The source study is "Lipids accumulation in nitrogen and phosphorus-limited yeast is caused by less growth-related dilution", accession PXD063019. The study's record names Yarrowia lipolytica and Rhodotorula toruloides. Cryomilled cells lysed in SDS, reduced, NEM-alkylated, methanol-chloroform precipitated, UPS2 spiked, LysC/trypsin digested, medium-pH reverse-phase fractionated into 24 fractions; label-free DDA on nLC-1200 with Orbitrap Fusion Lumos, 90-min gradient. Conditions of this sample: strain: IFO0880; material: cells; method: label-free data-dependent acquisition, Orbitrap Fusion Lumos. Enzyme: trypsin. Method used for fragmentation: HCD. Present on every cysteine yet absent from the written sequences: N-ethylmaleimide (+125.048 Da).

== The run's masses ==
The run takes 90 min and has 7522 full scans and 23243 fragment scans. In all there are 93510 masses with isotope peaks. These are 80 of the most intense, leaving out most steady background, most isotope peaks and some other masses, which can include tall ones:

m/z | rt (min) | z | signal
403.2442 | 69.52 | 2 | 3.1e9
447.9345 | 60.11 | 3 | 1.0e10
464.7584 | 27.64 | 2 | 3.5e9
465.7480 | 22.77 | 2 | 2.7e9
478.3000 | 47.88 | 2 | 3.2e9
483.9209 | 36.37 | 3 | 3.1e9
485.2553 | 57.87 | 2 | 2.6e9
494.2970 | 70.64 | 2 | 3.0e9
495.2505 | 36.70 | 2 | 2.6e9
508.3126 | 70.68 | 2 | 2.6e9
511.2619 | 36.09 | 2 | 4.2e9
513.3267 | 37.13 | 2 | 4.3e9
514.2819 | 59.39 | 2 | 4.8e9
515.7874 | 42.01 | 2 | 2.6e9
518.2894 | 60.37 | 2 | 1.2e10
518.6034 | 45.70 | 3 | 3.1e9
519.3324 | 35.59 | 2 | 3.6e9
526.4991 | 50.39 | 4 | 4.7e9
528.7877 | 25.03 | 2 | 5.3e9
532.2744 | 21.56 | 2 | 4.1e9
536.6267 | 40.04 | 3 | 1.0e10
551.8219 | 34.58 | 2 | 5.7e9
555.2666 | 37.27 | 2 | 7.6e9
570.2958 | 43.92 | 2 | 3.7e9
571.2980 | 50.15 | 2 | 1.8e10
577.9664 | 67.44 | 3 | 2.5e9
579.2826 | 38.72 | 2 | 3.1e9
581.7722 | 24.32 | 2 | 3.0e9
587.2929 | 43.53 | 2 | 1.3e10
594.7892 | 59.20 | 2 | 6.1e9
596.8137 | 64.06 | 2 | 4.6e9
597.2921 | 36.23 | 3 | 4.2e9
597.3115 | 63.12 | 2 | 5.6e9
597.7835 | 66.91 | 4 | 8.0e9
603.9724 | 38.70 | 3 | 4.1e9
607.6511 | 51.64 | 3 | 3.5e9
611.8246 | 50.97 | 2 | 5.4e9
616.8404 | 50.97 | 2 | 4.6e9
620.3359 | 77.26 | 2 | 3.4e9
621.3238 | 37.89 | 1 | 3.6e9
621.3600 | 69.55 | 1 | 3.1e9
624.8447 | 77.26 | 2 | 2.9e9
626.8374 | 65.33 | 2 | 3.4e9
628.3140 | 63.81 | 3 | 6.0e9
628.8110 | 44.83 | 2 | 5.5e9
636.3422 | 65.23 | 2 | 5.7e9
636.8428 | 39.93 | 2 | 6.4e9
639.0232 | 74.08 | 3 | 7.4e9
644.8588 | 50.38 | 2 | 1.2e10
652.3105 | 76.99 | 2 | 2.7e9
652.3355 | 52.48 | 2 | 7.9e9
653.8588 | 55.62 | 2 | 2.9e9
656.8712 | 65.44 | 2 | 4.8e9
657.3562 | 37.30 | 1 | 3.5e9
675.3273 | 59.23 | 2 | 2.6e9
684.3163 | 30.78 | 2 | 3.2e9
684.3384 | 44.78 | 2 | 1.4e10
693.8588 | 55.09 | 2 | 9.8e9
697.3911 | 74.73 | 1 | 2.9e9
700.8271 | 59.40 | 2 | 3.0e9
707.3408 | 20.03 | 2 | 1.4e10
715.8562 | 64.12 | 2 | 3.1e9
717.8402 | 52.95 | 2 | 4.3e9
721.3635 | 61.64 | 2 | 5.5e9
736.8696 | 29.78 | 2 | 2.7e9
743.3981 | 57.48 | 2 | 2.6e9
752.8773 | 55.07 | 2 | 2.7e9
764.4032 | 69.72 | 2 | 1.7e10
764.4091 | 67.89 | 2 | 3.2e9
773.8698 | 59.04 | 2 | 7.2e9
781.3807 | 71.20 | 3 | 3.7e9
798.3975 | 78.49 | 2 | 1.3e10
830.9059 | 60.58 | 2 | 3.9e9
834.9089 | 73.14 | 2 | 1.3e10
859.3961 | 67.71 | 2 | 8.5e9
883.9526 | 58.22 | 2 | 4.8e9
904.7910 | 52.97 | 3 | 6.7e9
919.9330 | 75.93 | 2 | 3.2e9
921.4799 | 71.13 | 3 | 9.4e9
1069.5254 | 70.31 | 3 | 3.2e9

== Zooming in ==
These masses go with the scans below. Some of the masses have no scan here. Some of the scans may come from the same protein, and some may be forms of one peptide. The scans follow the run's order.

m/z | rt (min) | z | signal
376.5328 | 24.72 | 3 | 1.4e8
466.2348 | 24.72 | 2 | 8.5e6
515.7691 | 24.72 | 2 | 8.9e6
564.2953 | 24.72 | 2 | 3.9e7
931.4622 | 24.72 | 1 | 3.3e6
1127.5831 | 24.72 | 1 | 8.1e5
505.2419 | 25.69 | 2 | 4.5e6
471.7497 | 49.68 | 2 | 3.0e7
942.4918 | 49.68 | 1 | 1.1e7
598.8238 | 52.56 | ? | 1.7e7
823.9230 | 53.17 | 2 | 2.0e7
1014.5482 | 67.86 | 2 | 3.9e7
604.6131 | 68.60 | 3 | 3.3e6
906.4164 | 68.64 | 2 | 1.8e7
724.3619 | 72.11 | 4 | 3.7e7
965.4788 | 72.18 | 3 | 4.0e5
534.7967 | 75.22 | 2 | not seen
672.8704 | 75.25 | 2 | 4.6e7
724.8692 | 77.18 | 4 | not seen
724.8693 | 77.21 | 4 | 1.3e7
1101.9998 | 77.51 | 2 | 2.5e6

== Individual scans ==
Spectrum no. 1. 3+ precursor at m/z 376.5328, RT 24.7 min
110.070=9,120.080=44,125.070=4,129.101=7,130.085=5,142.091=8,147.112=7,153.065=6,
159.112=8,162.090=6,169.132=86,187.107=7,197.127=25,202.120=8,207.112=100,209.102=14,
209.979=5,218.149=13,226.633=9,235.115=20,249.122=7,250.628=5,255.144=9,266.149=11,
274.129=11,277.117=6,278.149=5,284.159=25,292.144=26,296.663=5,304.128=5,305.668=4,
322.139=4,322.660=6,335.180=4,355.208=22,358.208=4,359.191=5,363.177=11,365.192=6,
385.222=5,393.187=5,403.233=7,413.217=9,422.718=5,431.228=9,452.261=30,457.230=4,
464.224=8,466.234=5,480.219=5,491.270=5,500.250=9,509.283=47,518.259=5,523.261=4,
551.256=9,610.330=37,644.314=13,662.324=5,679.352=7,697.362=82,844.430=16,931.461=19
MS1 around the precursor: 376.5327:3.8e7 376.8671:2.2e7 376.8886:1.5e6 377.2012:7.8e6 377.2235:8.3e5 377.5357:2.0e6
Leading candidate: PVSFSTGPHAK [99%]
Fragment annotation:
110.070=9 immonium H,120.080=44 immonium F,125.070=4 unknown,129.101=7 y1-H2O,130.085=5 y1-NH3,142.091=8 unknown,147.112=7 y1,153.065=6 unknown,
159.112=8 internal VS-CO,162.090=6 unknown,169.132=86 a2,187.107=7 internal VS,197.127=25 b2,202.120=8 unknown,207.112=100 unknown,209.102=14 internal HA,
209.979=5 unknown,218.149=13 y2,226.633=9 y4²⁺,235.115=20 unknown,249.122=7 unknown,250.628=5 unknown,255.144=9 y5²⁺,266.149=11 b3-H2O,
274.129=11 unknown,277.117=6 unknown,278.149=5 unknown,284.159=25 b3,292.144=26 unknown,296.663=5 y6-H2O²⁺,304.128=5 internal SFS-H2O,305.668=4 y6²⁺,
322.139=4 internal SFS,322.660=6 unknown,335.180=4 unknown,355.208=22 y3,358.208=4 unknown,359.191=5 unknown,363.177=11 internal GPHA,365.192=6 unknown,
385.222=5 unknown,393.187=5 internal TGPH,403.233=7 a4,413.217=9 b4-H2O,422.718=5 y8²⁺,431.228=9 b4,452.261=30 y4,457.230=4 y9-H2O²⁺,
464.224=8 unknown,466.234=5 y9²⁺,480.219=5 unknown,491.270=5 unknown,500.250=9 b5-H2O,509.283=47 y5,518.259=5 b5,523.261=4 unknown,
551.256=9 unknown,610.330=37 y6,644.314=13 unknown,662.324=5 unknown,679.352=7 y7-H2O,697.362=82 y7,844.430=16 y8,931.461=19 y9

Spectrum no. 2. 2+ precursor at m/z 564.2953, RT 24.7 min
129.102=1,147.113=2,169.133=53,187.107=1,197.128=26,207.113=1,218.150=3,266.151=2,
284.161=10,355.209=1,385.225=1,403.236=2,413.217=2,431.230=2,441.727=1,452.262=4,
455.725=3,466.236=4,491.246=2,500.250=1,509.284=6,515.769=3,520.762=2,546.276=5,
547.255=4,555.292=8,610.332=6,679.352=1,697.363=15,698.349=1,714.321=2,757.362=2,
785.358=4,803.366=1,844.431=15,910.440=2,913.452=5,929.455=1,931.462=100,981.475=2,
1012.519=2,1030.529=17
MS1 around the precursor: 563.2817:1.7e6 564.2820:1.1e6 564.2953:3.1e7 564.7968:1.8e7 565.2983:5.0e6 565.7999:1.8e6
The same neutral mass as scan 1, at another charge and at about the same time. Shared peaks include scan 1's y3, y4, y5, y6, y7, y8, y9 and y9²⁺.
Leading candidate: PVSFSTGPHAK [99%]
Fragment annotation:
129.102=1 y1-H2O,147.113=2 y1,169.133=53 a2,187.107=1 internal VS,197.128=26 b2,207.113=1 unknown,218.150=3 y2,266.151=2 b3-H2O,
284.161=10 b3,355.209=1 y3,385.225=1 unknown,403.236=2 a4,413.217=2 b4-H2O,431.230=2 b4,441.727=1 unknown,452.262=4 y4,
455.725=3 b9²⁺,466.236=4 y9²⁺,491.246=2 b10²⁺,500.250=1 b5-H2O,509.284=6 y5,515.769=3 y10²⁺,520.762=2 unknown,546.276=5 unknown,
547.255=4 unknown,555.292=8 precursor-H2O²⁺,610.332=6 y6,679.352=1 y7-H2O,697.363=15 y7,698.349=1 unknown,714.321=2 unknown,757.362=2 unknown,
785.358=4 unknown,803.366=1 unknown,844.431=15 y8,910.440=2 b9,913.452=5 y9-H2O,929.455=1 unknown,931.462=100 y9,981.475=2 b10,
1012.519=2 y10-H2O,1030.529=17 y10

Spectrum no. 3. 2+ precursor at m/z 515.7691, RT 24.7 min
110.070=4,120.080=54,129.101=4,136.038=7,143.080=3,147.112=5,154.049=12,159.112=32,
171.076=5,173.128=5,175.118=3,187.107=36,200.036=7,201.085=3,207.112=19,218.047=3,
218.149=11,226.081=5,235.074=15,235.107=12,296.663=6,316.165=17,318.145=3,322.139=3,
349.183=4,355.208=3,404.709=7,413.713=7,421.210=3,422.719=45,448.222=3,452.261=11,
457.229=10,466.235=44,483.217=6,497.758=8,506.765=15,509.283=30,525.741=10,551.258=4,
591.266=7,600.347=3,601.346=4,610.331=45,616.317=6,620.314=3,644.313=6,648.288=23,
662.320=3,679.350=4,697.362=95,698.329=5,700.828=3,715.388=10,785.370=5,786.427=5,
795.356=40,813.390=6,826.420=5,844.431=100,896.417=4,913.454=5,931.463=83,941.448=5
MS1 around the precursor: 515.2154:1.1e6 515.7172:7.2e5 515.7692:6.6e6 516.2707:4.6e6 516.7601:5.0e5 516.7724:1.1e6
Against scan 2, the neutral mass is about 97.05 Da lighter. The two peak together, so the shorter may have broken off the longer in the ion source. Shared peaks include scan 2's y3, y4, y5, y6, y7, y8, y9 and y9²⁺. Moved by the same mass: scan 2's b3 to 187.107 (b2 here), b9 to 813.390 (b8 here).
Leading candidate: VSFSTGPHAK [99%]
Fragment annotation:
110.070=4 immonium H,120.080=54 immonium F,129.101=4 y1-H2O,136.038=7 unknown,143.080=3 unknown,147.112=5 y1,154.049=12 unknown,159.112=32 a2,
171.076=5 unknown,173.128=5 unknown,175.118=3 unknown,187.107=36 b2,200.036=7 unknown,201.085=3 unknown,207.112=19 internal SF-CO,218.047=3 unknown,
218.149=11 y2,226.081=5 unknown,235.074=15 unknown,235.107=12 internal SF,296.663=6 y6-H2O²⁺,316.165=17 b3-H2O,318.145=3 unknown,322.139=3 internal SFS,
349.183=4 y7²⁺,355.208=3 y3,404.709=7 unknown,413.713=7 y8-H2O²⁺,421.210=3 b4,422.719=45 y8²⁺,448.222=3 unknown,452.261=11 y4,
457.229=10 y9-H2O²⁺,466.235=44 y9²⁺,483.217=6 unknown,497.758=8 unknown,506.765=15 precursor-H2O²⁺,509.283=30 y5,525.741=10 unknown,551.258=4 unknown,
591.266=7 unknown,600.347=3 unknown,601.346=4 unknown,610.331=45 y6,616.317=6 unknown,620.314=3 unknown,644.313=6 unknown,648.288=23 unknown,
662.320=3 unknown,679.350=4 y7-H2O,697.362=95 y7,698.329=5 unknown,700.828=3 unknown,715.388=10 unknown,785.370=5 unknown,786.427=5 unknown,
795.356=40 unknown,813.390=6 b8,826.420=5 y8-H2O,844.431=100 y8,896.417=4 unknown,913.454=5 y9-H2O,931.463=83 y9,941.448=5 unknown

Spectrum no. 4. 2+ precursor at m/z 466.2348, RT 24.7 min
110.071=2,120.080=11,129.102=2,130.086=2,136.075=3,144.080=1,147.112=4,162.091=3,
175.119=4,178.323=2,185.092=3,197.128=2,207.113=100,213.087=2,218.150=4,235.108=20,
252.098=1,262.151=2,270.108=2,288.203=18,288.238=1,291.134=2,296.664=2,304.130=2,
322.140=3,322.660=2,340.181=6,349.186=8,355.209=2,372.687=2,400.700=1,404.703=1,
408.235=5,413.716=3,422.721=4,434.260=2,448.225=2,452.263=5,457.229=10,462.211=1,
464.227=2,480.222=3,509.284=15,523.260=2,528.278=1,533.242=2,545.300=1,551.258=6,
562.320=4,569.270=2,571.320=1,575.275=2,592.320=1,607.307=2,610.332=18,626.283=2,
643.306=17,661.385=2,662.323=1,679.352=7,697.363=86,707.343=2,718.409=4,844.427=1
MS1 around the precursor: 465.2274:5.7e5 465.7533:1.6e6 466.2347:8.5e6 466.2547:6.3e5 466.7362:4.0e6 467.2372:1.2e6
Relative to scan 3, this peptide measures about 99.07 Da lighter. The two peak together, so the shorter may have broken off the longer in the ion source. Recurring here: scan 3's y3, y4, y5, y6, y7, y7²⁺, y8 and y8²⁺. Moved by the same mass: that scan's b4 to 322.140 (b3 here).
Leading candidate: SFSTGPHAK [99%]
Fragment annotation:
110.071=2 immonium H,120.080=11 immonium F,129.102=2 y1-H2O,130.086=2 y1-NH3,136.075=3 unknown,144.080=1 unknown,147.112=4 y1,162.091=3 unknown,
175.119=4 unknown,178.323=2 unknown,185.092=3 unknown,197.128=2 unknown,207.113=100 a2,213.087=2 unknown,218.150=4 y2,235.108=20 b2,
252.098=1 unknown,262.151=2 unknown,270.108=2 unknown,288.203=18 unknown,288.238=1 unknown,291.134=2 unknown,296.664=2 y6-H2O²⁺,304.130=2 b3-H2O,
322.140=3 b3,322.660=2 unknown,340.181=6 y7-H2O²⁺,349.186=8 y7²⁺,355.209=2 y3,372.687=2 unknown,400.700=1 unknown,404.703=1 unknown,
408.235=5 unknown,413.716=3 y8-H2O²⁺,422.721=4 y8²⁺,434.260=2 unknown,448.225=2 unknown,452.263=5 y4,457.229=10 precursor-H2O²⁺,462.211=1 unknown,
464.227=2 unknown,480.222=3 unknown,509.284=15 y5,523.260=2 unknown,528.278=1 unknown,533.242=2 unknown,545.300=1 unknown,551.258=6 unknown,
562.320=4 unknown,569.270=2 unknown,571.320=1 unknown,575.275=2 unknown,592.320=1 y6-H2O,607.307=2 unknown,610.332=18 y6,626.283=2 unknown,
643.306=17 unknown,661.385=2 unknown,662.323=1 unknown,679.352=7 y7-H2O,697.363=86 y7,707.343=2 unknown,718.409=4 unknown,844.427=1 y8

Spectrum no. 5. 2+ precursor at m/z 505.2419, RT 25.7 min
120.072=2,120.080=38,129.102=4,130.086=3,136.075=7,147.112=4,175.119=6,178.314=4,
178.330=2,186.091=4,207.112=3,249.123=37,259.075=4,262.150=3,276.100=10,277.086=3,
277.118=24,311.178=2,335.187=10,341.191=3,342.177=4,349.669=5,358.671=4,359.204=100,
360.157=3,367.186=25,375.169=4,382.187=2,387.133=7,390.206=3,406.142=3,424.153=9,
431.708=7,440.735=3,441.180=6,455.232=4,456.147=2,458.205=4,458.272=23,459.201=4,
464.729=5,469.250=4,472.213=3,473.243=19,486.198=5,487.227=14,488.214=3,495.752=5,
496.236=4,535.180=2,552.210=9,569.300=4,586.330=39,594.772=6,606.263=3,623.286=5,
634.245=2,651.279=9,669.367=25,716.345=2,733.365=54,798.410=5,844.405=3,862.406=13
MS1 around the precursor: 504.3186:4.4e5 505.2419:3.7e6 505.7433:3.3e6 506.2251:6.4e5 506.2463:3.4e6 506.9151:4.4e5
Leading candidate: FEM[+15.9949]QVPSR [99%]
Fragment annotation:
120.072=2 unknown,120.080=38 immonium F,129.102=4 unknown,130.086=3 unknown,136.075=7 unknown,147.112=4 unknown,175.119=6 y1,178.314=4 unknown,
178.330=2 unknown,186.091=4 unknown,207.112=3 unknown,249.123=37 a2,259.075=4 internal EM[+15.9949]-H2O,262.150=3 y2,276.100=10 internal M[+15.9949]Q,277.086=3 internal EM[+15.9949],
277.118=24 b2,311.178=2 unknown,335.187=10 y6-CH4SO²⁺,341.191=3 y3-H2O,342.177=4 y3-NH3,349.669=5 unknown,358.671=4 y6-NH3²⁺,359.204=100 y3,
360.157=3 b3-CH4SO,367.186=25 y6²⁺,375.169=4 internal M[+15.9949]QV,382.187=2 unknown,387.133=7 unknown,390.206=3 unknown,406.142=3 b3-H2O,424.153=9 b3,
431.708=7 y7²⁺,440.735=3 unknown,441.180=6 unknown,455.232=4 unknown,456.147=2 unknown,458.205=4 unknown,458.272=23 y4,459.201=4 unknown,
464.729=5 unknown,469.250=4 unknown,472.213=3 unknown,473.243=19 precursor-CH4SO²⁺,486.198=5 unknown,487.227=14 unknown,488.214=3 b4-CH4SO,495.752=5 unknown,
496.236=4 precursor-H2O²⁺,535.180=2 b4-NH3,552.210=9 b4,569.300=4 y5-NH3,586.330=39 y5,594.772=6 unknown,606.263=3 unknown,623.286=5 a5,
634.245=2 unknown,651.279=9 b5,669.367=25 y6-CH4SO,716.345=2 y6-NH3,733.365=54 y6,798.410=5 y7-CH4SO,844.405=3 y7-H2O,862.406=13 y7

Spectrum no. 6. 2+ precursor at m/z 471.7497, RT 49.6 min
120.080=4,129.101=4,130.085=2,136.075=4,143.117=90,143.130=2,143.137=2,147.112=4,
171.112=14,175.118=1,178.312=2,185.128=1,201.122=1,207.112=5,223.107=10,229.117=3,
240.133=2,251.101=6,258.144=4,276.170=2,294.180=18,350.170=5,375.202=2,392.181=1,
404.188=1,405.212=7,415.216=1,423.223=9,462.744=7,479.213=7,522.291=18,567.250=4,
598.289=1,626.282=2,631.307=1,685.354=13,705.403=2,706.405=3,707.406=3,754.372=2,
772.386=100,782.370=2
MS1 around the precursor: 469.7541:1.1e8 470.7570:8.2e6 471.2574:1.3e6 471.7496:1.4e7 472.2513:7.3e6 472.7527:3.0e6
Leading candidate: GISYVEFK [99%]
Fragment annotation:
120.080=4 immonium F,129.101=4 y1-H2O,130.085=2 y1-NH3,136.075=4 immonium Y,143.117=90 a2,143.130=2 unknown,143.137=2 unknown,147.112=4 y1,
171.112=14 b2,175.118=1 unknown,178.312=2 unknown,185.128=1 unknown,201.122=1 internal IS,207.112=5 unknown,223.107=10 internal SY-CO,229.117=3 internal VE,
240.133=2 b3-H2O,251.101=6 internal SY,258.144=4 b3,276.170=2 y2-H2O,294.180=18 y2,350.170=5 internal SYV,375.202=2 unknown,392.181=1 internal YVE,
404.188=1 unknown,405.212=7 y3-H2O,415.216=1 unknown,423.223=9 y3,462.744=7 precursor-H2O²⁺,479.213=7 internal SYVE,522.291=18 y4,567.250=4 unknown,
598.289=1 unknown,626.282=2 unknown,631.307=1 b6-H2O,685.354=13 y5,705.403=2 unknown,706.405=3 unknown,707.406=3 unknown,754.372=2 y6-H2O,
772.386=100 y6,782.370=2 unknown

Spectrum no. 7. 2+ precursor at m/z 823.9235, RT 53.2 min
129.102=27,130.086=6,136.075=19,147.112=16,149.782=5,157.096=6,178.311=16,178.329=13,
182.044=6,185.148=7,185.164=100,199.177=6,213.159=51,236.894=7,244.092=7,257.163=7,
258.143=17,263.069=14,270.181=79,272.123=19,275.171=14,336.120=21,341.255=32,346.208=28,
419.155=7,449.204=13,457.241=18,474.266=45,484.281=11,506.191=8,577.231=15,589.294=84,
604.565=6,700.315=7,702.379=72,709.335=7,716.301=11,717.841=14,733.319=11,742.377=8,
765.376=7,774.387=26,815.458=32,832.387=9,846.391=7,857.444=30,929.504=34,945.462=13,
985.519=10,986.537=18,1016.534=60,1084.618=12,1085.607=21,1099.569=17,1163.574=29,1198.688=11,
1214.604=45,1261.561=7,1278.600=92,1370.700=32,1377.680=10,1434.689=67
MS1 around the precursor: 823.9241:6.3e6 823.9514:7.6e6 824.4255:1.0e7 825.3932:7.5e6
Leading candidate: VIGVDM[+15.9949]SNIIDQAQK [99%]
Fragment annotation:
129.102=27 y1-H2O,130.086=6 y1-NH3,136.075=19 unknown,147.112=16 y1,149.782=5 unknown,157.096=6 internal GV,178.311=16 unknown,178.329=13 unknown,
182.044=6 unknown,185.148=7 unknown,185.164=100 a2,199.177=6 unknown,213.159=51 b2,236.894=7 unknown,244.092=7 internal DQ,257.163=7 y2-H2O,
258.143=17 y2-NH3,263.069=14 internal DM[+15.9949],270.181=79 b3,272.123=19 internal GVD,275.171=14 y2,336.120=21 unknown,341.255=32 unknown,346.208=28 y3,
419.155=7 unknown,449.204=13 unknown,457.241=18 y4-NH3,474.266=45 y4,484.281=11 b5,506.191=8 unknown,577.231=15 unknown,589.294=84 y5,
604.565=6 unknown,700.315=7 unknown,702.379=72 y6,709.335=7 y13-NH3²⁺,716.301=11 unknown,717.841=14 y13²⁺,733.319=11 unknown,742.377=8 unknown,
765.376=7 y14-H2O²⁺,774.387=26 y14²⁺,815.458=32 y7,832.387=9 b8,846.391=7 unknown,857.444=30 unknown,929.504=34 y8,945.462=13 b9,
985.519=10 unknown,986.537=18 unknown,1016.534=60 y9,1084.618=12 unknown,1085.607=21 unknown,1099.569=17 y10-CH4SO,1163.574=29 y10,1198.688=11 unknown,
1214.604=45 y11-CH4SO,1261.561=7 y11-NH3,1278.600=92 y11,1370.700=32 unknown,1377.680=10 y12,1434.689=67 y13

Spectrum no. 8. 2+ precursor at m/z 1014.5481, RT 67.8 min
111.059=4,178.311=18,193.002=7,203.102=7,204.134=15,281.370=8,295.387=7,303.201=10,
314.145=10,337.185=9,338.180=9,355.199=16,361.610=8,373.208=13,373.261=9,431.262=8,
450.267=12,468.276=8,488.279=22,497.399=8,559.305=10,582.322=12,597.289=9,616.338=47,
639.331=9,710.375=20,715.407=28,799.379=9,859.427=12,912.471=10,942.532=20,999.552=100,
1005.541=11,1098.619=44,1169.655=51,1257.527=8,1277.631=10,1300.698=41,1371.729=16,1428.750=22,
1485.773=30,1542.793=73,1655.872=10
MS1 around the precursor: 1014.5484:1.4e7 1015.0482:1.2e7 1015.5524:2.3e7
Leading candidate: IGTTLGGGAMAVGGGIVGAGGAVGK [50%]; IGTTLGGGAMAVGGGLVGAGGAVGK [50%]
I/L variants: identical fragment masses.
Fragment annotation under the best match:
111.059=4 unknown,178.311=18 unknown,193.002=7 unknown,203.102=7 internal TT,204.134=15 y2,281.370=8 unknown,295.387=7 unknown,303.201=10 y3,
314.145=10 unknown,337.185=9 unknown,338.180=9 unknown,355.199=16 b4-H2O,361.610=8 unknown,373.208=13 b4,373.261=9 unknown,431.262=8 y5,
450.267=12 unknown,468.276=8 b5-H2O,488.279=22 y6,497.399=8 unknown,559.305=10 unknown,582.322=12 b7-H2O,597.289=9 unknown,616.338=47 y8,
639.331=9 unknown,710.375=20 b9-H2O,715.407=28 y9,799.379=9 unknown,859.427=12 b10,912.471=10 unknown,942.532=20 y12,999.552=100 y13,
1005.541=11 precursor-H2O²⁺,1098.619=44 y14,1169.655=51 y15,1257.527=8 unknown,1277.631=10 unknown,1300.698=41 y16,1371.729=16 y17,1428.750=22 y18,
1485.773=30 y19,1542.793=73 y20,1655.872=10 y21

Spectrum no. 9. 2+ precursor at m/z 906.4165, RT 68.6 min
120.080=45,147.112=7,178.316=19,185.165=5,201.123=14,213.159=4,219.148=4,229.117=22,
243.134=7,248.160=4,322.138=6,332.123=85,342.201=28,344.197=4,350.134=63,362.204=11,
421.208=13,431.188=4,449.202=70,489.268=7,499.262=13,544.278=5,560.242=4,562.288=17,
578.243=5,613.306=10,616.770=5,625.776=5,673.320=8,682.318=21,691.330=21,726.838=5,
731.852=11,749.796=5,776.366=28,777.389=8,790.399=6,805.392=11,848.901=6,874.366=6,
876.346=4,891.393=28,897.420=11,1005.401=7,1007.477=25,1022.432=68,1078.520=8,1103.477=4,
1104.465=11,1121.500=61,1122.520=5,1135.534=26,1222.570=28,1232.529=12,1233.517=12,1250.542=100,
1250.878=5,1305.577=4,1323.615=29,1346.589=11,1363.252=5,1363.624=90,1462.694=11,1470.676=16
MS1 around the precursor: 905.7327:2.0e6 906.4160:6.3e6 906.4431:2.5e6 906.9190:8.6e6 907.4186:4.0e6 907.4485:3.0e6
Leading candidate: DSFVIEVMDYNHNTK [99%]
Fragment annotation:
120.080=45 immonium F,147.112=7 y1,178.316=19 unknown,185.165=5 internal VI-CO,201.123=14 unknown,213.159=4 internal VI,219.148=4 unknown,229.117=22 unknown,
243.134=7 internal IE,248.160=4 y2,322.138=6 a3,332.123=85 b3-H2O,342.201=28 unknown,344.197=4 y3-H2O,350.134=63 b3,362.204=11 y3,
421.208=13 a4,431.188=4 b4-H2O,449.202=70 b4,489.268=7 unknown,499.262=13 y4,544.278=5 b5-H2O,560.242=4 unknown,562.288=17 b5,
578.243=5 unknown,613.306=10 y5,616.770=5 y10-H2O²⁺,625.776=5 y10²⁺,673.320=8 b6-H2O,682.318=21 y11²⁺,691.330=21 b6,726.838=5 unknown,
731.852=11 y12²⁺,749.796=5 unknown,776.366=28 y6,777.389=8 unknown,790.399=6 b7,805.392=11 y13²⁺,848.901=6 y14²⁺,874.366=6 y7-NH3,
876.346=4 unknown,891.393=28 y7,897.420=11 precursor-H2O²⁺,1005.401=7 y8-NH3,1007.477=25 unknown,1022.432=68 y8,1078.520=8 unknown,1103.477=4 unknown,
1104.465=11 y9-NH3,1121.500=61 y9,1122.520=5 unknown,1135.534=26 unknown,1222.570=28 unknown,1232.529=12 y10-H2O,1233.517=12 y10-NH3,1250.542=100 y10,
1250.878=5 unknown,1305.577=4 unknown,1323.615=29 unknown,1346.589=11 y11-NH3,1363.252=5 unknown,1363.624=90 y11,1462.694=11 y12,1470.676=16 unknown
Probably co-isolated: DIIFTSGATESNNMAIK/2 at m/z 906.44, with b2 (229.117), b3 (342.201), b4 (489.268), y7 (777.389), y9 (1007.477), y10 (1078.520), y11 (1135.534), y12 (1222.570), y13 (1323.615)

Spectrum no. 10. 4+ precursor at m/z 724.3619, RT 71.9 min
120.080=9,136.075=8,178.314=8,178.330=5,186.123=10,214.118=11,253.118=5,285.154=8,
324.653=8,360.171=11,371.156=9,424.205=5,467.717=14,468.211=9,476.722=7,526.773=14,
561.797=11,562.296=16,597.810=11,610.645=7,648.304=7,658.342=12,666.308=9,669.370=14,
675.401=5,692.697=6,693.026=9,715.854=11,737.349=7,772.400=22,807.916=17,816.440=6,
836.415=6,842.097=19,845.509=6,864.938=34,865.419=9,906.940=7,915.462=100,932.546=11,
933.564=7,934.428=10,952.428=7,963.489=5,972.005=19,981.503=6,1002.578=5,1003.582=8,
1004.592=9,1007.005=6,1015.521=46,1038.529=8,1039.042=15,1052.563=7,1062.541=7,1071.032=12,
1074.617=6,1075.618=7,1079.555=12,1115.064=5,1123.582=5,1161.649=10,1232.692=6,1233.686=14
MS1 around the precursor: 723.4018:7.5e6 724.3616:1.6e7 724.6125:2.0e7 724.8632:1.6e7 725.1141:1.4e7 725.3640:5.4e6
Leading candidate: PSDAPPTAQSITNAIDLEHVDRDLYR [90%]
Fragment annotation:
120.080=9 unknown,136.075=8 immonium Y,178.314=8 unknown,178.330=5 unknown,186.123=10 unknown,214.118=11 unknown,253.118=5 unknown,285.154=8 unknown,
324.653=8 unknown,360.171=11 unknown,371.156=9 b4,424.205=5 unknown,467.717=14 unknown,468.211=9 b5,476.722=7 unknown,526.773=14 unknown,
561.797=11 unknown,562.296=16 unknown,597.810=11 unknown,610.645=7 y15³⁺,648.304=7 b7-H2O,658.342=12 y10²⁺,666.308=9 b7,669.370=14 unknown,
675.401=5 unknown,692.697=6 unknown,693.026=9 unknown,715.854=11 y11²⁺,737.349=7 b8,772.400=22 y12²⁺,807.916=17 y13²⁺,816.440=6 unknown,
836.415=6 unknown,842.097=19 y22³⁺,845.509=6 unknown,864.938=34 y14²⁺,865.419=9 b9,906.940=7 y15-NH3²⁺,915.462=100 y15²⁺,932.546=11 unknown,
933.564=7 unknown,934.428=10 b10-H2O,952.428=7 b10,963.489=5 y16-NH3²⁺,972.005=19 y16²⁺,981.503=6 unknown,1002.578=5 unknown,1003.582=8 unknown,
1004.592=9 unknown,1007.005=6 y17-NH3²⁺,1015.521=46 y17²⁺,1038.529=8 unknown,1039.042=15 unknown,1052.563=7 unknown,1062.541=7 unknown,1071.032=12 y18-NH3²⁺,
1074.617=6 unknown,1075.618=7 unknown,1079.555=12 y18²⁺,1115.064=5 y19²⁺,1123.582=5 unknown,1161.649=10 unknown,1232.692=6 unknown,1233.686=14 unknown

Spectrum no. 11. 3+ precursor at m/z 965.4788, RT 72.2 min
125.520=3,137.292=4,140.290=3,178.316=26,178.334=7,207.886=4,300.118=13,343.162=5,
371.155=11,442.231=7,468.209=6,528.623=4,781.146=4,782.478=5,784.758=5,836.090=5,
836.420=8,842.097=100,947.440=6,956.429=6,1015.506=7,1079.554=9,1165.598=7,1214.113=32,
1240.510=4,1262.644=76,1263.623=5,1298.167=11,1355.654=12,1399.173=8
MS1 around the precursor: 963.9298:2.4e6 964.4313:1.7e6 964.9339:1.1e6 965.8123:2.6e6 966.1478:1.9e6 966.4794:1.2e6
The same neutral mass as scan 10, at another charge and at about the same time. The peaks in common include scan 10's b4, b5, y17²⁺ and y18²⁺.
Leading candidate: PSDAPPTAQSITNAIDLEHVDRDLYR [90%]
Fragment annotation:
125.520=3 unknown,137.292=4 unknown,140.290=3 unknown,178.316=26 unknown,178.334=7 unknown,207.886=4 unknown,300.118=13 b3,343.162=5 a4,
371.155=11 b4,442.231=7 unknown,468.209=6 b5,528.623=4 unknown,781.146=4 unknown,782.478=5 unknown,784.758=5 unknown,836.090=5 unknown,
836.420=8 unknown,842.097=100 unknown,947.440=6 unknown,956.429=6 unknown,1015.506=7 y17²⁺,1079.554=9 y18²⁺,1165.598=7 y20²⁺,1214.113=32 y21²⁺,
1240.510=4 unknown,1262.644=76 y22²⁺,1263.623=5 unknown,1298.167=11 y23²⁺,1355.654=12 y24²⁺,1399.173=8 y25²⁺

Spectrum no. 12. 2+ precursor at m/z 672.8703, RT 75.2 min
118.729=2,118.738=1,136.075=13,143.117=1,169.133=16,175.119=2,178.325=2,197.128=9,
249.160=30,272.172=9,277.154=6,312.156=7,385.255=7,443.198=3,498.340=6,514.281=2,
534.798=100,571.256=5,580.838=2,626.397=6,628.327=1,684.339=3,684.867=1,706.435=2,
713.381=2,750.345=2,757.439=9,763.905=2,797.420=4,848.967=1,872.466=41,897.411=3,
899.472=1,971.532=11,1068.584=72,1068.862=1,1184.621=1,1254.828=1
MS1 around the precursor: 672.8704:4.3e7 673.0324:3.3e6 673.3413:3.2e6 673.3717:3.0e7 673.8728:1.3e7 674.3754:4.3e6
Leading candidate: YIPVDMQILPR [99%]
Fragment annotation:
118.729=2 unknown,118.738=1 unknown,136.075=13 immonium Y,143.117=1 unknown,169.133=16 internal PV-CO,175.119=2 y1,178.325=2 unknown,197.128=9 internal PV,
249.160=30 a2,272.172=9 y2,277.154=6 b2,312.156=7 internal PVD,385.255=7 y3,443.198=3 internal PVDM,498.340=6 y4,514.281=2 unknown,
534.798=100 y9²⁺,571.256=5 internal PVDMQ,580.838=2 unknown,626.397=6 y5,628.327=1 unknown,684.339=3 internal PVDMQI,684.867=1 unknown,706.435=2 unknown,
713.381=2 unknown,750.345=2 unknown,757.439=9 y6,763.905=2 unknown,797.420=4 unknown,848.967=1 unknown,872.466=41 y7,897.411=3 unknown,
899.472=1 unknown,971.532=11 y8,1068.584=72 y9,1068.862=1 unknown,1184.621=1 unknown,1254.828=1 unknown

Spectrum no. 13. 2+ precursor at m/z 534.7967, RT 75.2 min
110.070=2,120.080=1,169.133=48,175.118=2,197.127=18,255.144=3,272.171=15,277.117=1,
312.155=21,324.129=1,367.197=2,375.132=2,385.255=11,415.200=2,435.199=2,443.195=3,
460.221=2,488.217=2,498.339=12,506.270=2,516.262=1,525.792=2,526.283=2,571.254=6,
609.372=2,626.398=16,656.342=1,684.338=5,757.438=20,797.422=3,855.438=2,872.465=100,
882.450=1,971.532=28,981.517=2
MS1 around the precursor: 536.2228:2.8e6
Compared with scan 12, this peptide measures about 276.15 Da lighter. The peaks in common include scan 12's y1, y2, y3, y4, y5, y6, y7 and y8.
Leading candidate: PVDMQILPR [99%]
Fragment annotation:
110.070=2 unknown,120.080=1 unknown,169.133=48 a2,175.118=2 y1,197.127=18 b2,255.144=3 y2-NH3,272.171=15 y2,277.117=1 unknown,
312.155=21 b3,324.129=1 unknown,367.197=2 unknown,375.132=2 internal DMQ,385.255=11 y3,415.200=2 a4,435.199=2 unknown,443.195=3 b4,
460.221=2 unknown,488.217=2 internal DMQI,498.339=12 y4,506.270=2 unknown,516.262=1 unknown,525.792=2 precursor-H2O²⁺,526.283=2 precursor-NH3²⁺,571.254=6 b5,
609.372=2 y5-NH3,626.398=16 y5,656.342=1 a6,684.338=5 b6,757.438=20 y6,797.422=3 b7,855.438=2 y7-NH3,872.465=100 y7,
882.450=1 unknown,971.532=28 y8,981.517=2 unknown

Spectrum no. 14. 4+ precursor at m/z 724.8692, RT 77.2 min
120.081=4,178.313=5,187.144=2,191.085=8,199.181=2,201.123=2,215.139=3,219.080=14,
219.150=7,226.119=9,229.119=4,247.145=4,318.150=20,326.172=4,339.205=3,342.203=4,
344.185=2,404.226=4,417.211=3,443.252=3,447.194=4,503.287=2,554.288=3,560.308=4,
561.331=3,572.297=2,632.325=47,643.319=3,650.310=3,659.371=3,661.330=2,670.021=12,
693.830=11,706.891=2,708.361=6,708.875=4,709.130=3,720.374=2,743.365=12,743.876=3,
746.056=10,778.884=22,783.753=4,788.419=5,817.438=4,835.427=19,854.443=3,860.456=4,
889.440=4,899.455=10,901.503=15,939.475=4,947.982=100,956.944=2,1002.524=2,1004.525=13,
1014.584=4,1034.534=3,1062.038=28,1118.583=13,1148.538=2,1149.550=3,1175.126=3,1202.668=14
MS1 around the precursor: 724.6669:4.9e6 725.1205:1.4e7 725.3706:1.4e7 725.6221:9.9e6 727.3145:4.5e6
Leading candidate: M[+15.9949]AVETLLDLPQLAVSHASASGNRDQTR [99%]
Fragment annotation:
120.081=4 unknown,178.313=5 unknown,187.144=2 internal TL-CO,191.085=8 a2,199.181=2 unknown,201.123=2 internal VE-CO,215.139=3 internal TL,219.080=14 b2,
219.150=7 unknown,226.119=9 internal PQ,229.119=4 internal VE,247.145=4 unknown,318.150=20 b3,326.172=4 internal DLP,339.205=3 internal LPQ,342.203=4 internal LLD,
344.185=2 internal ETL,404.226=4 y3,417.211=3 unknown,443.252=3 internal VETL,447.194=4 b4,503.287=2 unknown,554.288=3 unknown,560.308=4 unknown,
561.331=3 unknown,572.297=2 unknown,632.325=47 y18³⁺,643.319=3 b6-H2O,650.310=3 y12²⁺,659.371=3 unknown,661.330=2 b6,670.021=12 y19³⁺,
693.830=11 y13²⁺,706.891=2 unknown,708.361=6 y20³⁺,708.875=4 precursor-CH4SO⁴⁺,709.130=3 precursor-CH4SO⁴⁺ M+1,720.374=2 precursor-H2O⁴⁺,743.365=12 y14²⁺,743.876=3 unknown,
746.056=10 y21³⁺,778.884=22 y15²⁺,783.753=4 y22³⁺,788.419=5 unknown,817.438=4 y23³⁺,835.427=19 y16²⁺,854.443=3 unknown,860.456=4 y24³⁺,
889.440=4 b8,899.455=10 y17²⁺,901.503=15 unknown,939.475=4 y18-NH3²⁺,947.982=100 y18²⁺,956.944=2 unknown,1002.524=2 b9,1004.525=13 y19²⁺,
1014.584=4 unknown,1034.534=3 unknown,1062.038=28 y20²⁺,1118.583=13 y21²⁺,1148.538=2 unknown,1149.550=3 unknown,1175.126=3 y22²⁺,1202.668=14 unknown

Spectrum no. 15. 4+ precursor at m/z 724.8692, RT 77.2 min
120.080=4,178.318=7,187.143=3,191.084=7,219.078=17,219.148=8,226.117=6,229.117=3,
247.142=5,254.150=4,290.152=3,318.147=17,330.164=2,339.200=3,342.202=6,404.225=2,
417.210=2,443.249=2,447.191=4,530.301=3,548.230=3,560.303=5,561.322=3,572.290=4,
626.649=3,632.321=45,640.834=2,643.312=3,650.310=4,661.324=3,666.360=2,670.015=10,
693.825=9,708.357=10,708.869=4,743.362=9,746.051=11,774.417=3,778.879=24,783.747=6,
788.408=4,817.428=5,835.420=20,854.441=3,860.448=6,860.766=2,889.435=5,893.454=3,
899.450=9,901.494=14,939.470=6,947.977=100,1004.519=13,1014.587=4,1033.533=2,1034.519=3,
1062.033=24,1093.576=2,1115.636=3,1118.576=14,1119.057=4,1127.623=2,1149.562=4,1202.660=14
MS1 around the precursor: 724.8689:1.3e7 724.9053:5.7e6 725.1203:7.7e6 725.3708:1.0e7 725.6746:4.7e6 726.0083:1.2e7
The same precursor as scan 14 and at about the same time. Shared peaks include that scan's y19³⁺, y20²⁺, y20³⁺, y21²⁺, y21³⁺, y22³⁺, y23³⁺ and y24³⁺.
Leading candidate: M[+15.9949]AVETLLDLPQLAVSHASASGNRDQTR [99%]
Fragment annotation:
120.080=4 unknown,178.318=7 unknown,187.143=3 unknown,191.084=7 a2,219.078=17 b2,219.148=8 unknown,226.117=6 internal PQ,229.117=3 internal VE,
247.142=5 unknown,254.150=4 b3-CH4SO,290.152=3 a3,318.147=17 b3,330.164=2 internal VET,339.200=3 internal LPQ,342.202=6 internal LLD,404.225=2 y3,
417.210=2 unknown,443.249=2 internal VETL,447.191=4 b4,530.301=3 unknown,548.230=3 unknown,560.303=5 unknown,561.322=3 unknown,572.290=4 unknown,
626.649=3 unknown,632.321=45 y18³⁺,640.834=2 unknown,643.312=3 b6-H2O,650.310=4 y12²⁺,661.324=3 b6,666.360=2 unknown,670.015=10 y19³⁺,
693.825=9 y13²⁺,708.357=10 y20³⁺,708.869=4 precursor-CH4SO⁴⁺,743.362=9 y14²⁺,746.051=11 y21³⁺,774.417=3 unknown,778.879=24 y15²⁺,783.747=6 y22³⁺,
788.408=4 unknown,817.428=5 y23³⁺,835.420=20 y16²⁺,854.441=3 unknown,860.448=6 y24³⁺,860.766=2 unknown,889.435=5 b8,893.454=3 unknown,
899.450=9 y17²⁺,901.494=14 unknown,939.470=6 y18-NH3²⁺,947.977=100 y18²⁺,1004.519=13 y19²⁺,1014.587=4 unknown,1033.533=2 unknown,1034.519=3 unknown,
1062.033=24 y20²⁺,1093.576=2 unknown,1115.636=3 unknown,1118.576=14 y21²⁺,1119.057=4 unknown,1127.623=2 unknown,1149.562=4 unknown,1202.660=14 unknown

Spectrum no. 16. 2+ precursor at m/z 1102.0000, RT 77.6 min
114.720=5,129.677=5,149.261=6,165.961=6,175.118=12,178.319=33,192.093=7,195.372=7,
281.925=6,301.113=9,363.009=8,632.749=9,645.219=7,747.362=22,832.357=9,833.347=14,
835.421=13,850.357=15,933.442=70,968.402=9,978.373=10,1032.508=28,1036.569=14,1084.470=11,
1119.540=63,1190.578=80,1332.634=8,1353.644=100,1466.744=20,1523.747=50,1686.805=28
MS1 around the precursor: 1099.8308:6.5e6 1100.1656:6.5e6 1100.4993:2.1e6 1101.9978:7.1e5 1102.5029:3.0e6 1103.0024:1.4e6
Leading candidate: ANDSEYGLYASVWTQDIDR [99%]
Fragment annotation:
114.720=5 unknown,129.677=5 unknown,149.261=6 unknown,165.961=6 unknown,175.118=12 y1,178.319=33 unknown,192.093=7 unknown,195.372=7 unknown,
281.925=6 unknown,301.113=9 b3,363.009=8 unknown,632.749=9 unknown,645.219=7 unknown,747.362=22 y6,832.357=9 unknown,833.347=14 unknown,
835.421=13 unknown,850.357=15 b8,933.442=70 y7,968.402=9 unknown,978.373=10 unknown,1032.508=28 y8,1036.569=14 unknown,1084.470=11 unknown,
1119.540=63 y9,1190.578=80 y10,1332.634=8 unknown,1353.644=100 y11,1466.744=20 unknown,1523.747=50 y13,1686.805=28 y14

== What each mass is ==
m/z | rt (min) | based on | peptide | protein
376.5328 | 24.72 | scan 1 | PVSFSTGPHAK | type I protein arginine methyltransferase (A0A061BHV1)
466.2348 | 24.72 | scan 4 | SFSTGPHAK | type I protein arginine methyltransferase (A0A061BHV1)
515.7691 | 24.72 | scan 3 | VSFSTGPHAK | type I protein arginine methyltransferase (A0A061BHV1)
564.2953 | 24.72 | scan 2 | PVSFSTGPHAK | type I protein arginine methyltransferase (A0A061BHV1)
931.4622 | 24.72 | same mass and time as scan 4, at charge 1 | SFSTGPHAK | type I protein arginine methyltransferase (A0A061BHV1)
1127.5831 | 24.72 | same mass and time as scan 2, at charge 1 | PVSFSTGPHAK | type I protein arginine methyltransferase (A0A061BHV1)
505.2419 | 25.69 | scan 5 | FEM[+15.9949]QVPSR | BY PROTMAP: gi|647397055|emb|CDR39823.1| RHTO0S04e10198g1_1 [Rhodosporidium toruloides] (A0A0K3C7T5)
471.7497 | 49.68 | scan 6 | GISYVEFK | BY PROTMAP: gi|472583546|gb|EMS21179.1| DNA/RNA helicase, DEAD/DEAH box type [Rhodosporidium toruloides NP11] gi|647396907|emb|CDR39593.1| RHTO0S04e06854g1_1 [Rhodosporidium toruloides] (A0A0K3C7H4)
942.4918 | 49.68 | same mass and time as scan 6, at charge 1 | GISYVEFK | BY PROTMAP: gi|472583546|gb|EMS21179.1| DNA/RNA helicase, DEAD/DEAH box type [Rhodosporidium toruloides NP11] gi|647396907|emb|CDR39593.1| RHTO0S04e06854g1_1 [Rhodosporidium toruloides] (A0A0K3C7H4)
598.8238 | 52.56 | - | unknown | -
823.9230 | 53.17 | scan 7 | VIGVDM[+15.9949]SNIIDQAQK | type I protein arginine methyltransferase (A0A061BHV1)
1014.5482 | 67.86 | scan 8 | IGTTLGGGAMAVGGGIVGAGGAVGK (I or L uncertain) | BY PROTMAP: gi|647397055|emb|CDR39823.1| RHTO0S04e10198g1_1 [Rhodosporidium toruloides] (A0A0K3C7T5)
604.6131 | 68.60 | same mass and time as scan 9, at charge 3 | DSFVIEVMDYNHNTK | BY PROTMAP: gi|647397055|emb|CDR39823.1| RHTO0S04e10198g1_1 [Rhodosporidium toruloides] (A0A0K3C7T5)
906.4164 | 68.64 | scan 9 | DSFVIEVMDYNHNTK | BY PROTMAP: gi|647397055|emb|CDR39823.1| RHTO0S04e10198g1_1 [Rhodosporidium toruloides] (A0A0K3C7T5)
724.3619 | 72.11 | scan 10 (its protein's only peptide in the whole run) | PSDAPPTAQSITNAIDLEHVDRDLYR | RHTO0S02e05754g1_1 (A0A061AHU5) (rests on one peptide)
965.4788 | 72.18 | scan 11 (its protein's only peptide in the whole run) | PSDAPPTAQSITNAIDLEHVDRDLYR | RHTO0S02e05754g1_1 (A0A061AHU5) (rests on one peptide)
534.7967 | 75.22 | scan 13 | PVDMQILPR | BY PROTMAP: gi|647397055|emb|CDR39823.1| RHTO0S04e10198g1_1 [Rhodosporidium toruloides] (A0A0K3C7T5)
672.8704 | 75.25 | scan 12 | YIPVDMQILPR | BY PROTMAP: gi|647397055|emb|CDR39823.1| RHTO0S04e10198g1_1 [Rhodosporidium toruloides] (A0A0K3C7T5)
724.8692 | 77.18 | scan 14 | M[+15.9949]AVETLLDLPQLAVSHASASGNRDQTR | BY PROTMAP: gi|472583546|gb|EMS21179.1| DNA/RNA helicase, DEAD/DEAH box type [Rhodosporidium toruloides NP11] gi|647396907|emb|CDR39593.1| RHTO0S04e06854g1_1 [Rhodosporidium toruloides] (A0A0K3C7H4)
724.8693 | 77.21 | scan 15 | M[+15.9949]AVETLLDLPQLAVSHASASGNRDQTR | BY PROTMAP: gi|472583546|gb|EMS21179.1| DNA/RNA helicase, DEAD/DEAH box type [Rhodosporidium toruloides NP11] gi|647396907|emb|CDR39593.1| RHTO0S04e06854g1_1 [Rhodosporidium toruloides] (A0A0K3C7H4)
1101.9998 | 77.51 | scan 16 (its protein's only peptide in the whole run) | ANDSEYGLYASVWTQDIDR | Aldehyde/histidinol dehydrogenase (A0A0K3CMN4) (rests on one peptide)

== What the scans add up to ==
- Scans 1, 2, 3, 4 and 7: 4 peptides of type I protein arginine methyltransferase (RHTO0S_21e02674g, A0A061BHV1). These scans cover residues 88-102 and 272-282 of its 344 residues.
- Scans 5, 8, 9, 12 and 13: 5 peptides of BY PROTMAP: gi|647397055|emb|CDR39823.1| RHTO0S04e10198g1_1 [Rhodosporidium toruloides] (FGENESH: predicted gene_1.416, A0A0K3C7T5). These scans cover residues 814-828, 1094-1104, 1163-1170 and 1252-1276 of its 1553 residues.
- Scans 6, 14 and 15: 2 peptides of BY PROTMAP: gi|472583546|gb|EMS21179.1| DNA/RNA helicase, DEAD/DEAH box type [Rhodosporidium toruloides NP11] gi|647396907|emb|CDR39593.1| RHTO0S04e06854g1_1 [Rhodosporidium toruloides] (FGENESH: predicted gene_1.276, A0A0K3C7H4). These scans cover residues 1306-1313 and 1462-1488 of its 1831 residues.